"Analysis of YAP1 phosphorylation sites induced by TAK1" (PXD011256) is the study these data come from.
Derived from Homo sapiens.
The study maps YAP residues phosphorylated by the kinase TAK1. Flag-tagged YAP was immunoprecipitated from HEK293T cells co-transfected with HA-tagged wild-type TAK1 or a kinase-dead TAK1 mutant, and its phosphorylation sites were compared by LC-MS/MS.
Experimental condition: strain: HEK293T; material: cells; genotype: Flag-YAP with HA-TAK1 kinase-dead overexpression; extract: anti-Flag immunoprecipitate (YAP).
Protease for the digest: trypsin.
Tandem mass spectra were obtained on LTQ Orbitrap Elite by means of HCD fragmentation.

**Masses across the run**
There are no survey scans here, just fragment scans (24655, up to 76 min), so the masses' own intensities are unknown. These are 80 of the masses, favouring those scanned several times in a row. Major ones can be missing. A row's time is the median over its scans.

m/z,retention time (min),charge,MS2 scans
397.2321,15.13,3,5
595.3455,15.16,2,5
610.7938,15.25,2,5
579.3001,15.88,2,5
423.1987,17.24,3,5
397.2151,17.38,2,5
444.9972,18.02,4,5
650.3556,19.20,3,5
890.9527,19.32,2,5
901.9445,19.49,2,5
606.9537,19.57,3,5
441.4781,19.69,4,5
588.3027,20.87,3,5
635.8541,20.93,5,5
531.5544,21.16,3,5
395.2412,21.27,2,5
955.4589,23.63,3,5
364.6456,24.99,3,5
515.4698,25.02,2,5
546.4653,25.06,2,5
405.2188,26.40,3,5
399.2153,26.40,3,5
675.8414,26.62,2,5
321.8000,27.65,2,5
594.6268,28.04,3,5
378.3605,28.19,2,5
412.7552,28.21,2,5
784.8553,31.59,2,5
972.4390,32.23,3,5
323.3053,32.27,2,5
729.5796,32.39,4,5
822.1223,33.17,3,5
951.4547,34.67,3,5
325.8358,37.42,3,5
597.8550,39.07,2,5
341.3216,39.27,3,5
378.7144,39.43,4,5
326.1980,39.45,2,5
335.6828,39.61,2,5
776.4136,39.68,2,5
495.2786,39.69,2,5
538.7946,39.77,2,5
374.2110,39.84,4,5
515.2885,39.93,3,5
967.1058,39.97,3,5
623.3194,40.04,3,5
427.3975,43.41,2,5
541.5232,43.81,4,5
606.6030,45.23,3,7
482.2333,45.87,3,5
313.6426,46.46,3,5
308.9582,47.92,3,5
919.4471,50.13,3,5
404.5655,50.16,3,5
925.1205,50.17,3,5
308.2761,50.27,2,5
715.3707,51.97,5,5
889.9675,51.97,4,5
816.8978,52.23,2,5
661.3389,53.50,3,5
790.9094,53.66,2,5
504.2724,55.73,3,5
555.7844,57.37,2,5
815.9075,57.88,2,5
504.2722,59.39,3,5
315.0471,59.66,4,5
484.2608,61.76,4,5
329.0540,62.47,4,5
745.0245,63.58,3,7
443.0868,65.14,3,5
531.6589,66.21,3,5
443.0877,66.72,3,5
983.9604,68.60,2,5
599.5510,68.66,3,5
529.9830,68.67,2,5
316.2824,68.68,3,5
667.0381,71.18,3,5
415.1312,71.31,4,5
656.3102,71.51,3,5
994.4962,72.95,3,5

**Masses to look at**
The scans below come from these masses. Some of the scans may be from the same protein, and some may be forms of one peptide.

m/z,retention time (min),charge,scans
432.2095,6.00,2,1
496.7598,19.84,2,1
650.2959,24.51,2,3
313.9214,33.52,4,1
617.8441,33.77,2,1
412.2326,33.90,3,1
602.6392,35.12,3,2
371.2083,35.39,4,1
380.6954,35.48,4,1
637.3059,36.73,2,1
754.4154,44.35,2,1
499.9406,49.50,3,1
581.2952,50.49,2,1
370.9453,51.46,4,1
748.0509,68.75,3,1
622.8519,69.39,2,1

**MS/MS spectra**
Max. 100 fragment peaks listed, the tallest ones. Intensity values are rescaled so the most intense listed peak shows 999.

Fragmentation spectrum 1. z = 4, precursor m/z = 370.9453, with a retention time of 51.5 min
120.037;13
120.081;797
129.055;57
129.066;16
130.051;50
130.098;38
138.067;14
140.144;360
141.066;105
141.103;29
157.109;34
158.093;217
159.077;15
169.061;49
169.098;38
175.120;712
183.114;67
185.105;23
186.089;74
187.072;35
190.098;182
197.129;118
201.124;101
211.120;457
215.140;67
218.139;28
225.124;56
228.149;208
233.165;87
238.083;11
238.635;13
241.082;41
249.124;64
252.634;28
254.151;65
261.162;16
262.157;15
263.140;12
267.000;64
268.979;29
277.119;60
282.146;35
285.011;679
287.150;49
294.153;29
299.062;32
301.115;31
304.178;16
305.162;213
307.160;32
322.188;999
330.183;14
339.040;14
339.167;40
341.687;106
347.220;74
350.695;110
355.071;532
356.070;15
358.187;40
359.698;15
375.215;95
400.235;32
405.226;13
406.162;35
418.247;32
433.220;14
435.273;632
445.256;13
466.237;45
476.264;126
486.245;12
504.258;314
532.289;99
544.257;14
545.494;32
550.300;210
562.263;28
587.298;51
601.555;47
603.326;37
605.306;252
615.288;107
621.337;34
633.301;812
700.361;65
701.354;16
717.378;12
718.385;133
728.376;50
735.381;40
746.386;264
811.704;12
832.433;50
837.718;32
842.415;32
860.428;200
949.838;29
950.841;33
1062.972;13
What it could be:
1. ARFEELNADLFR: 0.99
Source protein: Heat shock cognate 71 kDa protein (HSPA8, P11142) (or a close relative)
Identified fragments: 175.120: y1, 322.188: y2, 435.273: y3, 218.139: y3++, 550.300: y4, 621.337: y5, 735.381: y6, 228.149: b2, 375.215: b3, 504.258: b4, 252.634: b4++, 633.301: b5, 746.386: b6, 860.428: b7, 466.237: b8++, 157.109: y1-H2O, 158.093: y1-NH3, 304.178: y2-H2O, 305.162: y2-NH3, 418.247: y3-NH3, 532.289: y4-H2O, 603.326: y5-H2O, 211.120: b2-NH3, 358.187: b3-NH3, 486.245: b4-H2O, 615.288: b5-H2O, 728.376: b6-H2O, 842.415: b7-H2O, 347.220: a3, 476.264: a4, 605.306: a5, 718.385: a6, 832.433: a7, 159.077: AD-CO internal, 186.089: NA internal, 187.072: AD internal, 233.165: LF-CO internal, 249.124: FE-CO internal, 261.162: LF internal, 277.119: FE internal, 301.115: NAD internal, 406.162: FEE internal, 433.220: RFE internal, 562.263: RFEE internal, 120.081: F immonium

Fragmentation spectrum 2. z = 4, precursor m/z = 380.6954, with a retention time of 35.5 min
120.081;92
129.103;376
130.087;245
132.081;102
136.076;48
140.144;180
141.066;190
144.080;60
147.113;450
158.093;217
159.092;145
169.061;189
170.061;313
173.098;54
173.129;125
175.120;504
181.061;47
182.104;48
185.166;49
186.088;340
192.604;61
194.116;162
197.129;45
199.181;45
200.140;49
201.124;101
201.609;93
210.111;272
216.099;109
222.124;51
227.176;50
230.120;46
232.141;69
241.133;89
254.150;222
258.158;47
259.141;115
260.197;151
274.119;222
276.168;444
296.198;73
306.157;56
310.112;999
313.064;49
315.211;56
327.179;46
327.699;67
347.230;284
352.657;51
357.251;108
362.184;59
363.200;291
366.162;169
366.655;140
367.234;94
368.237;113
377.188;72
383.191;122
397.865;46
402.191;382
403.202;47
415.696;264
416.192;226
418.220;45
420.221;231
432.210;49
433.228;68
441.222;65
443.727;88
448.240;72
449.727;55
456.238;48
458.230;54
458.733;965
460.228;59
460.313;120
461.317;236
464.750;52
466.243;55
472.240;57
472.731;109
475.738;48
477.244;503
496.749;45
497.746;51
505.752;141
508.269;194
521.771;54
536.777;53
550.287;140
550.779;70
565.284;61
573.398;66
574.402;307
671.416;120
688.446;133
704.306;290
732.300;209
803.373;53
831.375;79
What it could be:
1. SQIHDIVLVGGSTR, carrying a calcium ion in place of two protons (+37.947 Da) at an undetermined site: 0.90
Source protein: Heat shock cognate 71 kDa protein (HSPA8, P11142)
Identified fragments: 175.120: y1, 276.168: y2, 363.200: y3, 182.104: y3++, 420.221: y4, 477.244: y5, 397.865: y11+++, 216.099: b2, 466.243: b4, 310.112: b5++, 732.300: b6, 366.655: b6++, 831.375: b7, 416.192: b7++, 472.731: b8++, 550.779: b10++, 158.093: y1-NH3, 258.158: y2-H2O, 259.141: y2-NH3, 173.098: y3-H2O++, 201.609: y4-H2O++, 230.120: y5-H2O++, 704.306: a6, 803.373: a7

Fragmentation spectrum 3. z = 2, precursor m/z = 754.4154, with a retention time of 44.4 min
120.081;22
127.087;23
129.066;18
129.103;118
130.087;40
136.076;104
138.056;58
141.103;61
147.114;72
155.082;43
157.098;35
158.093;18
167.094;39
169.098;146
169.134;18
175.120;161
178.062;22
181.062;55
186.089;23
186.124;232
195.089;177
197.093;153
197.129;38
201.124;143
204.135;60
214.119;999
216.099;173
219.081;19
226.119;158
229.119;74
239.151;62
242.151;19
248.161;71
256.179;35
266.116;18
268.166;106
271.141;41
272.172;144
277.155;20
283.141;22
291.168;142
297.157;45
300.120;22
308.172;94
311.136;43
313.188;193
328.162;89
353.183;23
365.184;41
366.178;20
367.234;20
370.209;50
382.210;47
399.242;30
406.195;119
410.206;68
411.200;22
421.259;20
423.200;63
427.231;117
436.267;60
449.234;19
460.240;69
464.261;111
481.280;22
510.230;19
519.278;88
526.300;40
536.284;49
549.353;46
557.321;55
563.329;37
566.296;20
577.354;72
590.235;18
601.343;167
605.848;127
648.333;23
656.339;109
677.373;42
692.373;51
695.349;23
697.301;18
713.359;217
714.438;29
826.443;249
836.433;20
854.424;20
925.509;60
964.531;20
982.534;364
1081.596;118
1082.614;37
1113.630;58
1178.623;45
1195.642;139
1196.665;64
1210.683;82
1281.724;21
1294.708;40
What it could be:
1. VNVNVGVLGHIDSGK: 0.99
Source protein: Selenocysteine-specific elongation factor (EEFSEC, P57772)
Identified fragments: 147.114: y1, 204.135: y2, 291.168: y3, 406.195: y4, 519.278: y5, 656.339: y6, 713.359: y7, 826.443: y8, 925.509: y9, 982.534: y10, 1081.596: y11, 1195.642: y12, 1294.708: y13, 214.119: b2, 313.188: b3, 427.231: b4, 526.300: b5, 129.103: y1-H2O, 130.087: y1-NH3, 695.349: y7-H2O, 964.531: y10-H2O, 1178.623: y12-NH3, 197.093: b2-NH3, 410.206: b4-NH3, 566.296: b6-NH3, 186.124: a2, 157.098: VG internal, 167.094: GH-CO internal, 195.089: GH internal, 201.124: ID-CO internal, 229.119: ID internal, 271.141: NVG internal, 308.172: LGH internal, 328.162: NVN internal, 366.178: HID internal, 370.209: VNVG internal, 421.259: LGHI internal, 423.200: GHID internal

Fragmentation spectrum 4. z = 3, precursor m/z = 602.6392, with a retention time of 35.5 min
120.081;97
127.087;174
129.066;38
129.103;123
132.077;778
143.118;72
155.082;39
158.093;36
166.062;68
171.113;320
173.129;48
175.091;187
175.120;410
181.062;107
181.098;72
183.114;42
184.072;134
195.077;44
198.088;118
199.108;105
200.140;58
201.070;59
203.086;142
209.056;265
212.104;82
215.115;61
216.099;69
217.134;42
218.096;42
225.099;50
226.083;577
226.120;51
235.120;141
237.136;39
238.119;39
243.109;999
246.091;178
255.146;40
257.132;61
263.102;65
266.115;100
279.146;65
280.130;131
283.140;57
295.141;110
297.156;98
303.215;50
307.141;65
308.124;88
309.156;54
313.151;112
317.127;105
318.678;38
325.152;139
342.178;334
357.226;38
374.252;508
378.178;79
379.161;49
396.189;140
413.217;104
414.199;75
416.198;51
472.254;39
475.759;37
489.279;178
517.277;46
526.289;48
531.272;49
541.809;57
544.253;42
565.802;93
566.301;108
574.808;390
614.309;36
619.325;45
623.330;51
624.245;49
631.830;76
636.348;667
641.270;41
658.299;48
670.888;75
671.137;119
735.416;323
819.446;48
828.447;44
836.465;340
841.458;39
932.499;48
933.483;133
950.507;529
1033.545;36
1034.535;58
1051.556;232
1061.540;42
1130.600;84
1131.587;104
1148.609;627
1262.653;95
What it could be:
1. NQVAMNPTNTVFDAKR: 0.99
Source protein: Heat shock cognate 71 kDa protein (HSPA8, P11142)
Identified fragments: 175.120: y1, 303.215: y2, 374.252: y3, 489.279: y4, 636.348: y5, 318.678: y5++, 735.416: y6, 836.465: y7, 950.507: y8, 475.759: y8++, 1051.556: y9, 1148.609: y10, 574.808: y10++, 1262.653: y11, 631.830: y11++, 243.109: b2, 342.178: b3, 413.217: b4, 544.253: b5, 658.299: b6, 158.093: y1-NH3, 357.226: y3-NH3, 472.254: y4-NH3, 619.325: y5-NH3, 819.446: y7-NH3, 932.499: y8-H2O, 933.483: y8-NH3, 1033.545: y9-H2O, 1034.535: y9-NH3, 517.277: y9-H2O++, 1130.600: y10-H2O, 1131.587: y10-NH3, 565.802: y10-H2O++, 566.301: y10-NH3++, 225.099: b2-H2O, 226.083: b2-NH3, 325.152: b3-NH3, 396.189: b4-NH3, 641.270: b6-NH3, 215.115: a2, 143.118: VA-CO internal, 171.113: VA internal, 175.091: AM-CO internal, 181.098: PT-H2O internal, 198.088: TN-H2O internal, 199.108: PT internal, 200.140: AK internal, 203.086: AM internal, 212.104: NP internal, 216.099: TN internal, 218.096: MN-CO internal, 246.091: MN internal, 263.102: FD internal, 295.141: NPT-H2O internal, 313.151: NPT internal, 317.127: AMN internal, 414.199: PTNT internal, 416.198: VAMN internal, 120.081: F immonium

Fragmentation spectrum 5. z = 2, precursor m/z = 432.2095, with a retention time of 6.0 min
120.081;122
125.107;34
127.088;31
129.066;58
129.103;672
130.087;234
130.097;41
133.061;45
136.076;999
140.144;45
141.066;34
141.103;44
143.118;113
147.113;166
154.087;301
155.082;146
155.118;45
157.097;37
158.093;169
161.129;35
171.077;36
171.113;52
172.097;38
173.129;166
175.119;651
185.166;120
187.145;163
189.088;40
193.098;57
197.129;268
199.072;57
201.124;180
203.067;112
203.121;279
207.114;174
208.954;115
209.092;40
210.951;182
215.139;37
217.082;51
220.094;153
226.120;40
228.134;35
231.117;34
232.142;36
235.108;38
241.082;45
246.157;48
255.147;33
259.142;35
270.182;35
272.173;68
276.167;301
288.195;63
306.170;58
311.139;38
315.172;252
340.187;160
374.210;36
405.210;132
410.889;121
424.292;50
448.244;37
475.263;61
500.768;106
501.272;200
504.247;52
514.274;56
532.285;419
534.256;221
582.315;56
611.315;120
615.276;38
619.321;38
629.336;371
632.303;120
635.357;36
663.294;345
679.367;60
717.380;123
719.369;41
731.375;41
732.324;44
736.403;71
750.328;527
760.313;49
What it could be:
1. LSEEETR: 0.99
Source protein: Maternal embryonic leucine zipper kinase (MELK, Q14680)
Identified fragments: 175.119: y1, 276.167: y2, 405.210: y3, 534.256: y4, 663.294: y5, 750.328: y6, 201.124: b2, 158.093: y1-NH3, 259.142: y2-NH3, 732.324: y6-H2O, 173.129: a2

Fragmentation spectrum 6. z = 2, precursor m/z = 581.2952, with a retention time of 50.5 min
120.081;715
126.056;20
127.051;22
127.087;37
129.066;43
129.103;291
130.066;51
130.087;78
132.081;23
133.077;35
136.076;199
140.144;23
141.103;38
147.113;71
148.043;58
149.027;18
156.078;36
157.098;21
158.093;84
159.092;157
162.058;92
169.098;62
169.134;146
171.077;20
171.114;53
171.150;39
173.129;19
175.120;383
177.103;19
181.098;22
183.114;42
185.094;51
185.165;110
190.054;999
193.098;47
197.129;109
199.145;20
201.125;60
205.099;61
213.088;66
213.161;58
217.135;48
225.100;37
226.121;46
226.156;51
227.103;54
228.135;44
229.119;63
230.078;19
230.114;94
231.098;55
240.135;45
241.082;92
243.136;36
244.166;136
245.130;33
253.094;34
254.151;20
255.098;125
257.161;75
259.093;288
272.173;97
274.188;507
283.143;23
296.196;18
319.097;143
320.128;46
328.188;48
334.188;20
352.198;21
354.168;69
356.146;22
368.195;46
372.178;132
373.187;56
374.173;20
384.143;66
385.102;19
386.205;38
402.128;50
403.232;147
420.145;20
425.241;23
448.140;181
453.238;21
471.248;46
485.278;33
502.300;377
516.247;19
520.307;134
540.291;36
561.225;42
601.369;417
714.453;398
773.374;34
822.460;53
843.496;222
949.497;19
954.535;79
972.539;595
What it could be:
1. (ac)-M(ox)EELVVEVR: 0.99
Source protein: Fragile X messenger ribonucleoprotein 1 (FMR1, Q06787)
Identified fragments: 175.120: y1, 274.188: y2, 403.232: y3, 502.300: y4, 601.369: y5, 714.453: y6, 843.496: y7, 972.539: y8, 190.054: b1, 319.097: b2, 448.140: b3, 561.225: b4, 158.093: y1-NH3, 257.161: y2-NH3, 386.205: y3-NH3, 485.278: y4-NH3, 954.535: y8-H2O, 255.098: b2-CH4SO, 384.143: b3-CH4SO, 162.058: a1, 420.145: a3, 171.150: VV-CO internal, 185.165: LV-CO internal, 199.145: VV internal, 201.125: VE-CO internal, 213.161: LV internal, 229.119: VE internal, 231.098: EE-CO internal, 241.082: EE-H2O internal, 243.136: EL internal, 259.093: EE internal, 328.188: VVE internal, 354.168: EEL-H2O internal, 372.178: EEL internal, 471.248: EELV internal

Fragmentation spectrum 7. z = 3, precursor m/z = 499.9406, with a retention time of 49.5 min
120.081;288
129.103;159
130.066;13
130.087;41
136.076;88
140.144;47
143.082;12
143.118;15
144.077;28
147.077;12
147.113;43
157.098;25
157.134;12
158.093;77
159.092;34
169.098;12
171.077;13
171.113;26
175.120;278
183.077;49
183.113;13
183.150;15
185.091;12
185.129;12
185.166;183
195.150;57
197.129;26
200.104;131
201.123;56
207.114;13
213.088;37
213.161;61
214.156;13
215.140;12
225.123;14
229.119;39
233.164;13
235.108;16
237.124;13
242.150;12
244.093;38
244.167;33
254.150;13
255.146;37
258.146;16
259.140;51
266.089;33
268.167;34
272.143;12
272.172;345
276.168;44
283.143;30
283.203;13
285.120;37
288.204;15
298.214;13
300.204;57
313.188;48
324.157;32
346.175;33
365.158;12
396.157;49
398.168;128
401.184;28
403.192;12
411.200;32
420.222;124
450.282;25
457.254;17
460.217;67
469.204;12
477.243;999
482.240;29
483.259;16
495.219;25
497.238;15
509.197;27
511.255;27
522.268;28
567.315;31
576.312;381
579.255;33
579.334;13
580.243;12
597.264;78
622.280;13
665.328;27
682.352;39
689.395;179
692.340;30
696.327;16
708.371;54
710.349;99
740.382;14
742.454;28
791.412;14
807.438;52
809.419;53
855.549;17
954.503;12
Compared with scan 2, this peptide measures about 21.95 Da lighter. Shared peaks include scan 2's y1, y2, y4 and y5. Moved by the same mass: scan 2's b6 to 710.349, b7 to 809.419.
What it could be:
1. SQIH(ox)DIVLVGGSTR: 0.70
2. something unlisted: 0.30
Source protein: Heat shock cognate 71 kDa protein (HSPA8, P11142), if the peptide is right
Identified fragments: 175.120: y1, 276.168: y2, 420.222: y4, 477.243: y5, 576.312: y6, 689.395: y7, 482.240: b4, 597.264: b5, 710.349: b6, 809.419: b7, 158.093: y1-NH3, 259.140: y2-NH3, 346.175: y3-NH3, 403.192: y4-NH3, 460.217: y5-NH3, 579.255: b5-H2O, 580.243: b5-NH3, 692.340: b6-H2O, 791.412: b7-H2O, 682.352: a6, 129.103: VG-CO internal, 157.098: VG internal, 185.166: IV-CO internal, 201.123: DI-CO internal, 213.161: IV internal, 214.156: QI-CO internal, 229.119: DI internal, 242.150: QI internal

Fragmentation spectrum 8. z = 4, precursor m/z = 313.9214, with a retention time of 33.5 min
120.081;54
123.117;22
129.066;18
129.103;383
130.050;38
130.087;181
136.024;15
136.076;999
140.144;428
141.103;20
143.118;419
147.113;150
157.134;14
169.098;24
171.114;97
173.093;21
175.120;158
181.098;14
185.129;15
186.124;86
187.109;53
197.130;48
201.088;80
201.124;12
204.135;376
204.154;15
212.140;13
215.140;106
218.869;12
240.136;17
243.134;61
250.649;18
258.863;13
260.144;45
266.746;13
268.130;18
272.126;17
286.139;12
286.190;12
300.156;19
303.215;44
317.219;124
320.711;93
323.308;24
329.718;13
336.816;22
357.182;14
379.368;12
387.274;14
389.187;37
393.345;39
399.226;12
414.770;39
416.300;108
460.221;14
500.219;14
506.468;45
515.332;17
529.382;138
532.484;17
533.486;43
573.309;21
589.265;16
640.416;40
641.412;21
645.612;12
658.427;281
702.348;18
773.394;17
What it could be:
1. MKEIAEAYLGK: 0.99
Source protein: Heat shock cognate 71 kDa protein (HSPA8, P11142)
Identified fragments: 147.113: y1, 204.135: y2, 317.219: y3, 260.144: b2, 389.187: b3, 573.309: b5, 702.348: b6, 773.394: b7, 129.103: y1-H2O, 130.087: y1-NH3, 186.124: y2-H2O, 187.109: y2-NH3, 460.221: b8-NH3++, 272.126: AEA internal, 136.076: Y immonium

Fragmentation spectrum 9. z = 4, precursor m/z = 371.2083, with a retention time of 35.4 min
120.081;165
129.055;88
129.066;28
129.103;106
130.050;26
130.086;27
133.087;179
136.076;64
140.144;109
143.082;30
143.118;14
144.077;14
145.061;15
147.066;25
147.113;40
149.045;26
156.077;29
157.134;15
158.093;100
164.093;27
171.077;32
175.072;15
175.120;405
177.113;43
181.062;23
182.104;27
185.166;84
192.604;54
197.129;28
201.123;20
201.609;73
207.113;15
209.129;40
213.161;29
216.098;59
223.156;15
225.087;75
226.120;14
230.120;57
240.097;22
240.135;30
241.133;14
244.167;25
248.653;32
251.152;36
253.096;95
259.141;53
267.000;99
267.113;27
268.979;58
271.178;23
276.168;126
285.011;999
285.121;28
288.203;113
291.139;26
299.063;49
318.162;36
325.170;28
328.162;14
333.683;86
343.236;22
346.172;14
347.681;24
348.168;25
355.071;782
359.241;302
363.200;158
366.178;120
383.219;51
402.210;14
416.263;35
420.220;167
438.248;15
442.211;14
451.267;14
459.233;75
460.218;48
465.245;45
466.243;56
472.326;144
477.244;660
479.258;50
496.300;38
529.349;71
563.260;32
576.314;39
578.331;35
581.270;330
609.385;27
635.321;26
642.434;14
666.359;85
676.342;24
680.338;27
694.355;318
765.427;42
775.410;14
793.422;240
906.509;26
Relative to scan 2, the neutral mass is about 37.95 Da lighter. Recurring here: scan 2's b2, b4, y1, y2, y3, y3++, y4 and y5. Shifted by that mass, divided by the ion's charge: that scan's b5++ to 291.139, b6 to 694.355, b6++ to 347.681, b7 to 793.422.
What it could be:
1. SQIHDIVLVGGSTR: 0.99
Source protein: Heat shock cognate 71 kDa protein (HSPA8, P11142)
Identified fragments: 175.120: y1, 276.168: y2, 363.200: y3, 182.104: y3++, 420.220: y4, 477.244: y5, 576.314: y6, 216.098: b2, 466.243: b4, 581.270: b5, 291.139: b5++, 694.355: b6, 347.681: b6++, 793.422: b7, 906.509: b8, 158.093: y1-NH3, 259.141: y2-NH3, 346.172: y3-NH3, 402.210: y4-H2O, 201.609: y4-H2O++, 459.233: y5-H2O, 460.218: y5-NH3, 230.120: y5-H2O++, 563.260: b5-H2O, 676.342: b6-H2O, 775.410: b7-H2O, 438.248: a4, 666.359: a6, 765.427: a7, 366.178: IHD internal, 465.245: HDIV internal

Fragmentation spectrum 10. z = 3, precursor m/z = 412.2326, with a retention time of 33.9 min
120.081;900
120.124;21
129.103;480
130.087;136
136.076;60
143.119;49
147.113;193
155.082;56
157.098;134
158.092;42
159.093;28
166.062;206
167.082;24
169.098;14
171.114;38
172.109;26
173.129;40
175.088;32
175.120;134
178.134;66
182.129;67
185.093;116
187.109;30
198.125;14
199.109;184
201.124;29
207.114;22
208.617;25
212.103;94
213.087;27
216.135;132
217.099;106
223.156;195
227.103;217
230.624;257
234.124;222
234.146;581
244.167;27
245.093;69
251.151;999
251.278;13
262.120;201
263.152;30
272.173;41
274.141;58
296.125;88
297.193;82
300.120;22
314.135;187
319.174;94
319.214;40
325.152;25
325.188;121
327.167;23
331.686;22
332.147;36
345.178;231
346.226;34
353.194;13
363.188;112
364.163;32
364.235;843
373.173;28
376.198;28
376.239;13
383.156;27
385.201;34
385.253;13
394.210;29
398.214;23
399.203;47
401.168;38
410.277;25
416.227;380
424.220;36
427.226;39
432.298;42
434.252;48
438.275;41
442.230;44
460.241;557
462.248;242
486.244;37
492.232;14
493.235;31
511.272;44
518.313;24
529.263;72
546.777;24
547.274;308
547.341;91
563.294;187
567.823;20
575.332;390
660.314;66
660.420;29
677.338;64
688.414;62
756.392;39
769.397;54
What it could be:
1. IHIPGGLSPESK: 0.99
Source protein: Selenocysteine-specific elongation factor (EEFSEC, P57772)
Identified fragments: 147.113: y1, 234.146: y2, 363.188: y3, 460.241: y4, 230.624: y4++, 547.274: y5, 274.141: y5++, 251.151: b2, 364.235: b3, 518.313: b5, 575.332: b6, 688.414: b7, 129.103: y1-H2O, 130.087: y1-NH3, 216.135: y2-H2O, 345.178: y3-H2O, 442.230: y4-H2O, 529.263: y5-H2O, 756.392: y8-H2O, 427.226: y9-H2O++, 346.226: b3-H2O, 223.156: a2, 660.420: a7, 143.119: GL-CO internal, 155.082: PG internal, 157.098: SP-CO internal, 167.082: SP-H2O internal, 171.114: GL internal, 173.129: LS-CO internal, 185.093: SP internal, 199.109: PE-CO internal, 201.124: LS internal, 212.103: PGG internal, 227.103: PE internal, 296.125: SPE-H2O internal, 314.135: SPE internal, 325.188: IPGG internal, 401.168: SPES internal

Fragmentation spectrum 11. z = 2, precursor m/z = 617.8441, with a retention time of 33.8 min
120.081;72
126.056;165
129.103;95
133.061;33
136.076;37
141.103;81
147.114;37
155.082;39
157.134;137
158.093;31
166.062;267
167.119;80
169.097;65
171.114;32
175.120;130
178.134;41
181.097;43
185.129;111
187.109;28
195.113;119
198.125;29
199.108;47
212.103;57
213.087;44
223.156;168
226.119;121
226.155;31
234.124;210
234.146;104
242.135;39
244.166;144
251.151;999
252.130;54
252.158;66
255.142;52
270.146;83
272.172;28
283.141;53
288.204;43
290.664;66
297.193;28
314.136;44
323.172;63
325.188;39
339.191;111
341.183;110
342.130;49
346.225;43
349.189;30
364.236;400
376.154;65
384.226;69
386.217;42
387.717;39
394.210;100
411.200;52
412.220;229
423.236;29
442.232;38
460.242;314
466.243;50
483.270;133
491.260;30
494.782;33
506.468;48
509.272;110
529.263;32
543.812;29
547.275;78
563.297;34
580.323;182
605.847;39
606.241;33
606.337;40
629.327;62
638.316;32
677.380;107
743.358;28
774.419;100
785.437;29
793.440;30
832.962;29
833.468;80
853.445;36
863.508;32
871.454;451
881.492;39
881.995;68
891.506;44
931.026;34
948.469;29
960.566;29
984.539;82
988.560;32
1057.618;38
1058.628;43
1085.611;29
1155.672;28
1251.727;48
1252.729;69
Same neutral mass as scan 10, in a different charge state and at about the same time. The peaks in common include that scan's b2, b3, y1, y2, y4 and y5.
What it could be:
1. IHIPGGLSPESK: 0.99
Source protein: Selenocysteine-specific elongation factor (EEFSEC, P57772)
Identified fragments: 147.114: y1, 234.146: y2, 460.242: y4, 547.275: y5, 871.454: y9, 984.539: y10, 251.151: b2, 364.236: b3, 129.103: y1-H2O, 442.232: y4-H2O, 529.263: y5-H2O, 853.445: y9-H2O, 346.225: b3-H2O, 223.156: a2, 212.103: PGG internal, 314.136: SPE internal, 325.188: IPGG internal
Likely interfering peptide: APTAAPPPPPPSRPSVAVPPPPPNR, charge 4, m/z 616.84; its peaks: 169.097: b2, 175.120: y1, 270.146: b3, 341.183: b4, 386.217: y3, 412.220: b5, 483.270: y4, 509.272: b6, 580.323: y5, 677.380: y6

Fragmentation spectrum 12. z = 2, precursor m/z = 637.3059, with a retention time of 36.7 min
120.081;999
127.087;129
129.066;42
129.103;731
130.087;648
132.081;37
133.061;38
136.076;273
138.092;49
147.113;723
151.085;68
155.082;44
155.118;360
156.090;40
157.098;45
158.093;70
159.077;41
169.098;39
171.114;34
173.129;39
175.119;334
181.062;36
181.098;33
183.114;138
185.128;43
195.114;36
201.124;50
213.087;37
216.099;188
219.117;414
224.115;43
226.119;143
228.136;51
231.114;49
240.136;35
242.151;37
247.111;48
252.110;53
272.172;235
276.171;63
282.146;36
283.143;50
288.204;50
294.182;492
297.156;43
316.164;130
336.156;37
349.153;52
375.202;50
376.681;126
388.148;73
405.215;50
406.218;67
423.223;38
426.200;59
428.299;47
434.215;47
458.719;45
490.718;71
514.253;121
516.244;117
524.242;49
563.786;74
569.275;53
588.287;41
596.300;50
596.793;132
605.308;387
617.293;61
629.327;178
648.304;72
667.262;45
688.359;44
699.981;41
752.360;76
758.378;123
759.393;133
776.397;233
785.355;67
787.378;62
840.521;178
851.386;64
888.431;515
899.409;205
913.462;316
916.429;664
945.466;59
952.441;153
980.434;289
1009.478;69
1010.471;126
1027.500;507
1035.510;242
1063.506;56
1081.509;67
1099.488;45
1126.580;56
What it could be: no confident match

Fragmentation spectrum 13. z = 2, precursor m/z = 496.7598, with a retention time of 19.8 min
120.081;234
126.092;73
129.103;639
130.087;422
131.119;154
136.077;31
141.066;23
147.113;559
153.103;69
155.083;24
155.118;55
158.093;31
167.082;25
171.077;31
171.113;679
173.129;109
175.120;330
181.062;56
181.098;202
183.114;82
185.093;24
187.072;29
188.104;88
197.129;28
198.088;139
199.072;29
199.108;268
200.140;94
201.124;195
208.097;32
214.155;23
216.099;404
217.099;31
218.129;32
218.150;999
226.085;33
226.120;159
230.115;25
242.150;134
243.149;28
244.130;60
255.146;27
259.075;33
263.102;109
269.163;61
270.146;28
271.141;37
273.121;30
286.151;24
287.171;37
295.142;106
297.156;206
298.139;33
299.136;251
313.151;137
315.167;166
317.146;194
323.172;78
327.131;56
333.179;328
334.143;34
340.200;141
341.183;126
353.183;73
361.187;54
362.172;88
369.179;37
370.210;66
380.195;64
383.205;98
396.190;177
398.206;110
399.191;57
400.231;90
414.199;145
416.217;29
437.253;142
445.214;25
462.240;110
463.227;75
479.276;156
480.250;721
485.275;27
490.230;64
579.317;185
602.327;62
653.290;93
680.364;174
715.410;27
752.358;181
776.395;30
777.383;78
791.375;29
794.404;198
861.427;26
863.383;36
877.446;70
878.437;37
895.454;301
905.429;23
What it could be:
1. PTNTVFDAK: 0.99
Source protein: Heat shock cognate 71 kDa protein (HSPA8, P11142)
Identified fragments: 147.113: y1, 218.150: y2, 333.179: y3, 480.250: y4, 579.317: y5, 680.364: y6, 794.404: y7, 895.454: y8, 199.108: b2, 313.151: b3, 414.199: b4, 129.103: y1-H2O, 130.087: y1-NH3, 200.140: y2-H2O, 201.124: y2-NH3, 315.167: y3-H2O, 462.240: y4-H2O, 776.395: y7-H2O, 777.383: y7-NH3, 877.446: y8-H2O, 181.098: b2-H2O, 295.142: b3-H2O, 396.190: b4-H2O, 171.113: a2, 187.072: DA internal, 188.104: TN-CO internal, 198.088: TN-H2O internal, 216.099: TN internal, 263.102: FD internal, 299.136: TNT-H2O internal, 317.146: TNT internal, 334.143: FDA internal, 362.172: VFD internal, 416.217: TNTV internal, 120.081: F immonium

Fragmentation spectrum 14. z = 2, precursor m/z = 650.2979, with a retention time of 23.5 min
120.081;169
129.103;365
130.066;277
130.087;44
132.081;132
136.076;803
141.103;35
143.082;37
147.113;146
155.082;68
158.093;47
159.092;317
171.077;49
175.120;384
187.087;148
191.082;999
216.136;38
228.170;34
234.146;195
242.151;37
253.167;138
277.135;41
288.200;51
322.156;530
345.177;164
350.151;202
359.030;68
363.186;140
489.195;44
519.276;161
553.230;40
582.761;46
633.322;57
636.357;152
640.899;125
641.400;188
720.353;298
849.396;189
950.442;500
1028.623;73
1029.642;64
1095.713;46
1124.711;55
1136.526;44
What it could be:
1. YWTESNGVESK: 0.99
Source protein: Maternal embryonic leucine zipper kinase (MELK, Q14680)
Identified fragments: 147.113: y1, 234.146: y2, 363.186: y3, 519.276: y5, 633.322: y6, 720.353: y7, 849.396: y8, 950.442: y9, 1136.526: y10, 350.151: b2, 129.103: y1-H2O, 130.087: y1-NH3, 216.136: y2-H2O, 345.177: y3-H2O, 322.156: a2, 136.076: Y immonium, 159.092: W immonium

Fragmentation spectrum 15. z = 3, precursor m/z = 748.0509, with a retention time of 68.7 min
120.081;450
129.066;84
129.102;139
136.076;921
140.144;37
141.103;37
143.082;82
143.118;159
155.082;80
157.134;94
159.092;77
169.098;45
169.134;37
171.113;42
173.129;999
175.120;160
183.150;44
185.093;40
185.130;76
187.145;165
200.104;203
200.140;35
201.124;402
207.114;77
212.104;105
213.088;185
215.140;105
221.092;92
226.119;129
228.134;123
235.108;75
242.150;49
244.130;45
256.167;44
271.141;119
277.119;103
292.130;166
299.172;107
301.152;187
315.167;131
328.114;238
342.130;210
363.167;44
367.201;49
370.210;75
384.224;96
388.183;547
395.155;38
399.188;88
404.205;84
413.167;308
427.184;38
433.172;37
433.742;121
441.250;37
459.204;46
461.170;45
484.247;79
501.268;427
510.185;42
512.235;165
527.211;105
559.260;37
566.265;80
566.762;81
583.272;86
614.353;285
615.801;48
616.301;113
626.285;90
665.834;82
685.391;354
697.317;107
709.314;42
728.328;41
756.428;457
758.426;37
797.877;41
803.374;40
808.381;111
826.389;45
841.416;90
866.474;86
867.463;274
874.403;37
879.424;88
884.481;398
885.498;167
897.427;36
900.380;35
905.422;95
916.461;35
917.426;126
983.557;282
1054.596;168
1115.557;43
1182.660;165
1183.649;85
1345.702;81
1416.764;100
What it could be:
1. SINPDEAVAYGAAVQAAILSGD(-h2o)K: 0.90
Source protein: Heat shock cognate 71 kDa protein (HSPA8, P11142)
Identified fragments: 244.130: y2, 301.152: y3, 388.183: y4, 501.268: y5, 614.353: y6, 685.391: y7, 756.428: y8, 884.481: y9, 983.557: y10, 1054.596: y11, 1182.660: y13, 1345.702: y14, 1416.764: y15, 201.124: b2, 315.167: b3, 826.389: b8, 897.427: b9, 129.102: y1-H2O, 226.119: y2-H2O, 484.247: y5-NH3, 866.474: y9-H2O, 867.463: y9-NH3, 433.742: y9-H2O++, 709.314: b7-H2O, 808.381: b8-H2O, 879.424: b9-H2O, 173.129: a2, 129.066: GA internal, 143.082: AA internal, 143.118: AV-CO internal, 157.134: AI-CO internal, 171.113: AV internal, 185.093: PD-CO internal, 185.130: AI internal, 200.104: QA internal, 200.140: IN-CO internal, 207.114: AY-CO internal, 212.104: NP internal, 213.088: PD internal, 221.092: YG internal, 228.134: IN internal, 235.108: AY internal, 242.150: AVA internal, 256.167: AAI internal, 271.141: QAA internal, 292.130: AYG internal, 299.172: AVQ internal, 342.130: PDE internal, 363.167: AYGA internal, 370.210: AAVQ internal, 384.224: QAAI internal, 413.167: PDEA internal, 512.235: PDEAV internal, 583.272: PDEAVA internal, 136.076: Y immonium

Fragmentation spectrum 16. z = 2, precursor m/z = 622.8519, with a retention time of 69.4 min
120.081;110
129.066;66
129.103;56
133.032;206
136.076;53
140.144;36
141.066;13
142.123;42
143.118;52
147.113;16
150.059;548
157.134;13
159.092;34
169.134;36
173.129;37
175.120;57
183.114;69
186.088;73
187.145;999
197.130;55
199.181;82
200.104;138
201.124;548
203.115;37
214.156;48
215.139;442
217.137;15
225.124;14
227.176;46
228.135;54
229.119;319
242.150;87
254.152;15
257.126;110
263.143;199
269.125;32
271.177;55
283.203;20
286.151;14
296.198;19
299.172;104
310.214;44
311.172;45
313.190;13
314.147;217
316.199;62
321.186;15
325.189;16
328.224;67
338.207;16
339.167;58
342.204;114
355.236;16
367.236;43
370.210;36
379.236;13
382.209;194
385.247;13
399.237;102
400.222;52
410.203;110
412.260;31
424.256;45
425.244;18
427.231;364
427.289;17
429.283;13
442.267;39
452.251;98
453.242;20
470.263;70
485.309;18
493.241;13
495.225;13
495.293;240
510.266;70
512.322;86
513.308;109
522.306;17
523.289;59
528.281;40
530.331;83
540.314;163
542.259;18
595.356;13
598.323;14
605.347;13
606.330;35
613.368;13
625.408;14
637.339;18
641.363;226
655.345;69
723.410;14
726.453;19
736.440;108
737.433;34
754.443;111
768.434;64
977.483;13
What it could be:
1. TIIGGAQIIDLM: 0.99
Source protein: Selenocysteine-specific elongation factor (EEFSEC, P57772)
Identified fragments: 150.059: y1, 263.143: y2, 215.139: b2, 328.224: b3, 385.247: b4, 442.267: b5, 513.308: b6, 641.363: b7, 754.443: b8, 197.130: b2-H2O, 310.214: b3-H2O, 367.236: b4-H2O, 424.256: b5-H2O, 495.293: b6-H2O, 736.440: b8-H2O, 187.145: a2, 485.309: a6, 613.368: a7, 726.453: a8, 186.088: GGA internal, 228.135: IGG internal, 257.126: GAQ internal, 299.172: IGGA internal, 313.190: AQI internal, 314.147: GGAQ internal, 342.204: IID internal, 355.236: QII internal, 370.210: GAQI internal, 470.263: QIID internal

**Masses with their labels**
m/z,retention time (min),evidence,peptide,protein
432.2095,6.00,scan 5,LSEEETR,MELK
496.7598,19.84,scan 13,PTNTVFDAK,HSPA8
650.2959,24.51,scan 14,YWTESNGVESK,MELK
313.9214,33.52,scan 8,MKEIAEAYLGK,HSPA8
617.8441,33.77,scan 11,IHIPGGLSPESK,EEFSEC
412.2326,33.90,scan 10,IHIPGGLSPESK,EEFSEC
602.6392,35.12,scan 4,NQVAMNPTNTVFDAKR,HSPA8
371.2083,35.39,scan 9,SQIHDIVLVGGSTR,HSPA8
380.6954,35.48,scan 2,"SQIHDIVLVGGSTR and a calcium ion in place of two protons (+37.947 Da), position not fixed by the fragments",HSPA8
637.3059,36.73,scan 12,unlabelled,-
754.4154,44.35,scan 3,VNVNVGVLGHIDSGK,EEFSEC
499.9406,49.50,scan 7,SQIH(ox)DIVLVGGSTR (uncertain),"HSPA8, if the peptide is right"
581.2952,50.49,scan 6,(ac)-M(ox)EELVVEVR,FMR1
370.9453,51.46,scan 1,ARFEELNADLFR,HSPA8 (or a close relative)
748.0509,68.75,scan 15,SINPDEAVAYGAAVQAAILSGD(-h2o)K,HSPA8
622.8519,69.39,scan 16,TIIGGAQIIDLM,EEFSEC

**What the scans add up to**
- Scans 1, 2, 4, 8, 9, 13 and 15: 6 peptides of Heat shock cognate 71 kDa protein (HSPA8, P11142). These scans cover residues 57-72, 127-137, 300-311, 329-342 and 362-384 of its 646 residues. 1 of the peptides could also come from a close relative. Scan 7 may belong here too.
- Scans 3, 10, 11 and 16: 3 peptides of Selenocysteine-specific elongation factor (EEFSEC, P57772). These scans cover residues 6-20, 102-113 and 530-541 of its 596 residues.
- Scans 5 and 14: 2 peptides of Maternal embryonic leucine zipper kinase (MELK, Q14680). These scans cover residues 104-110 and 396-406 of its 651 residues.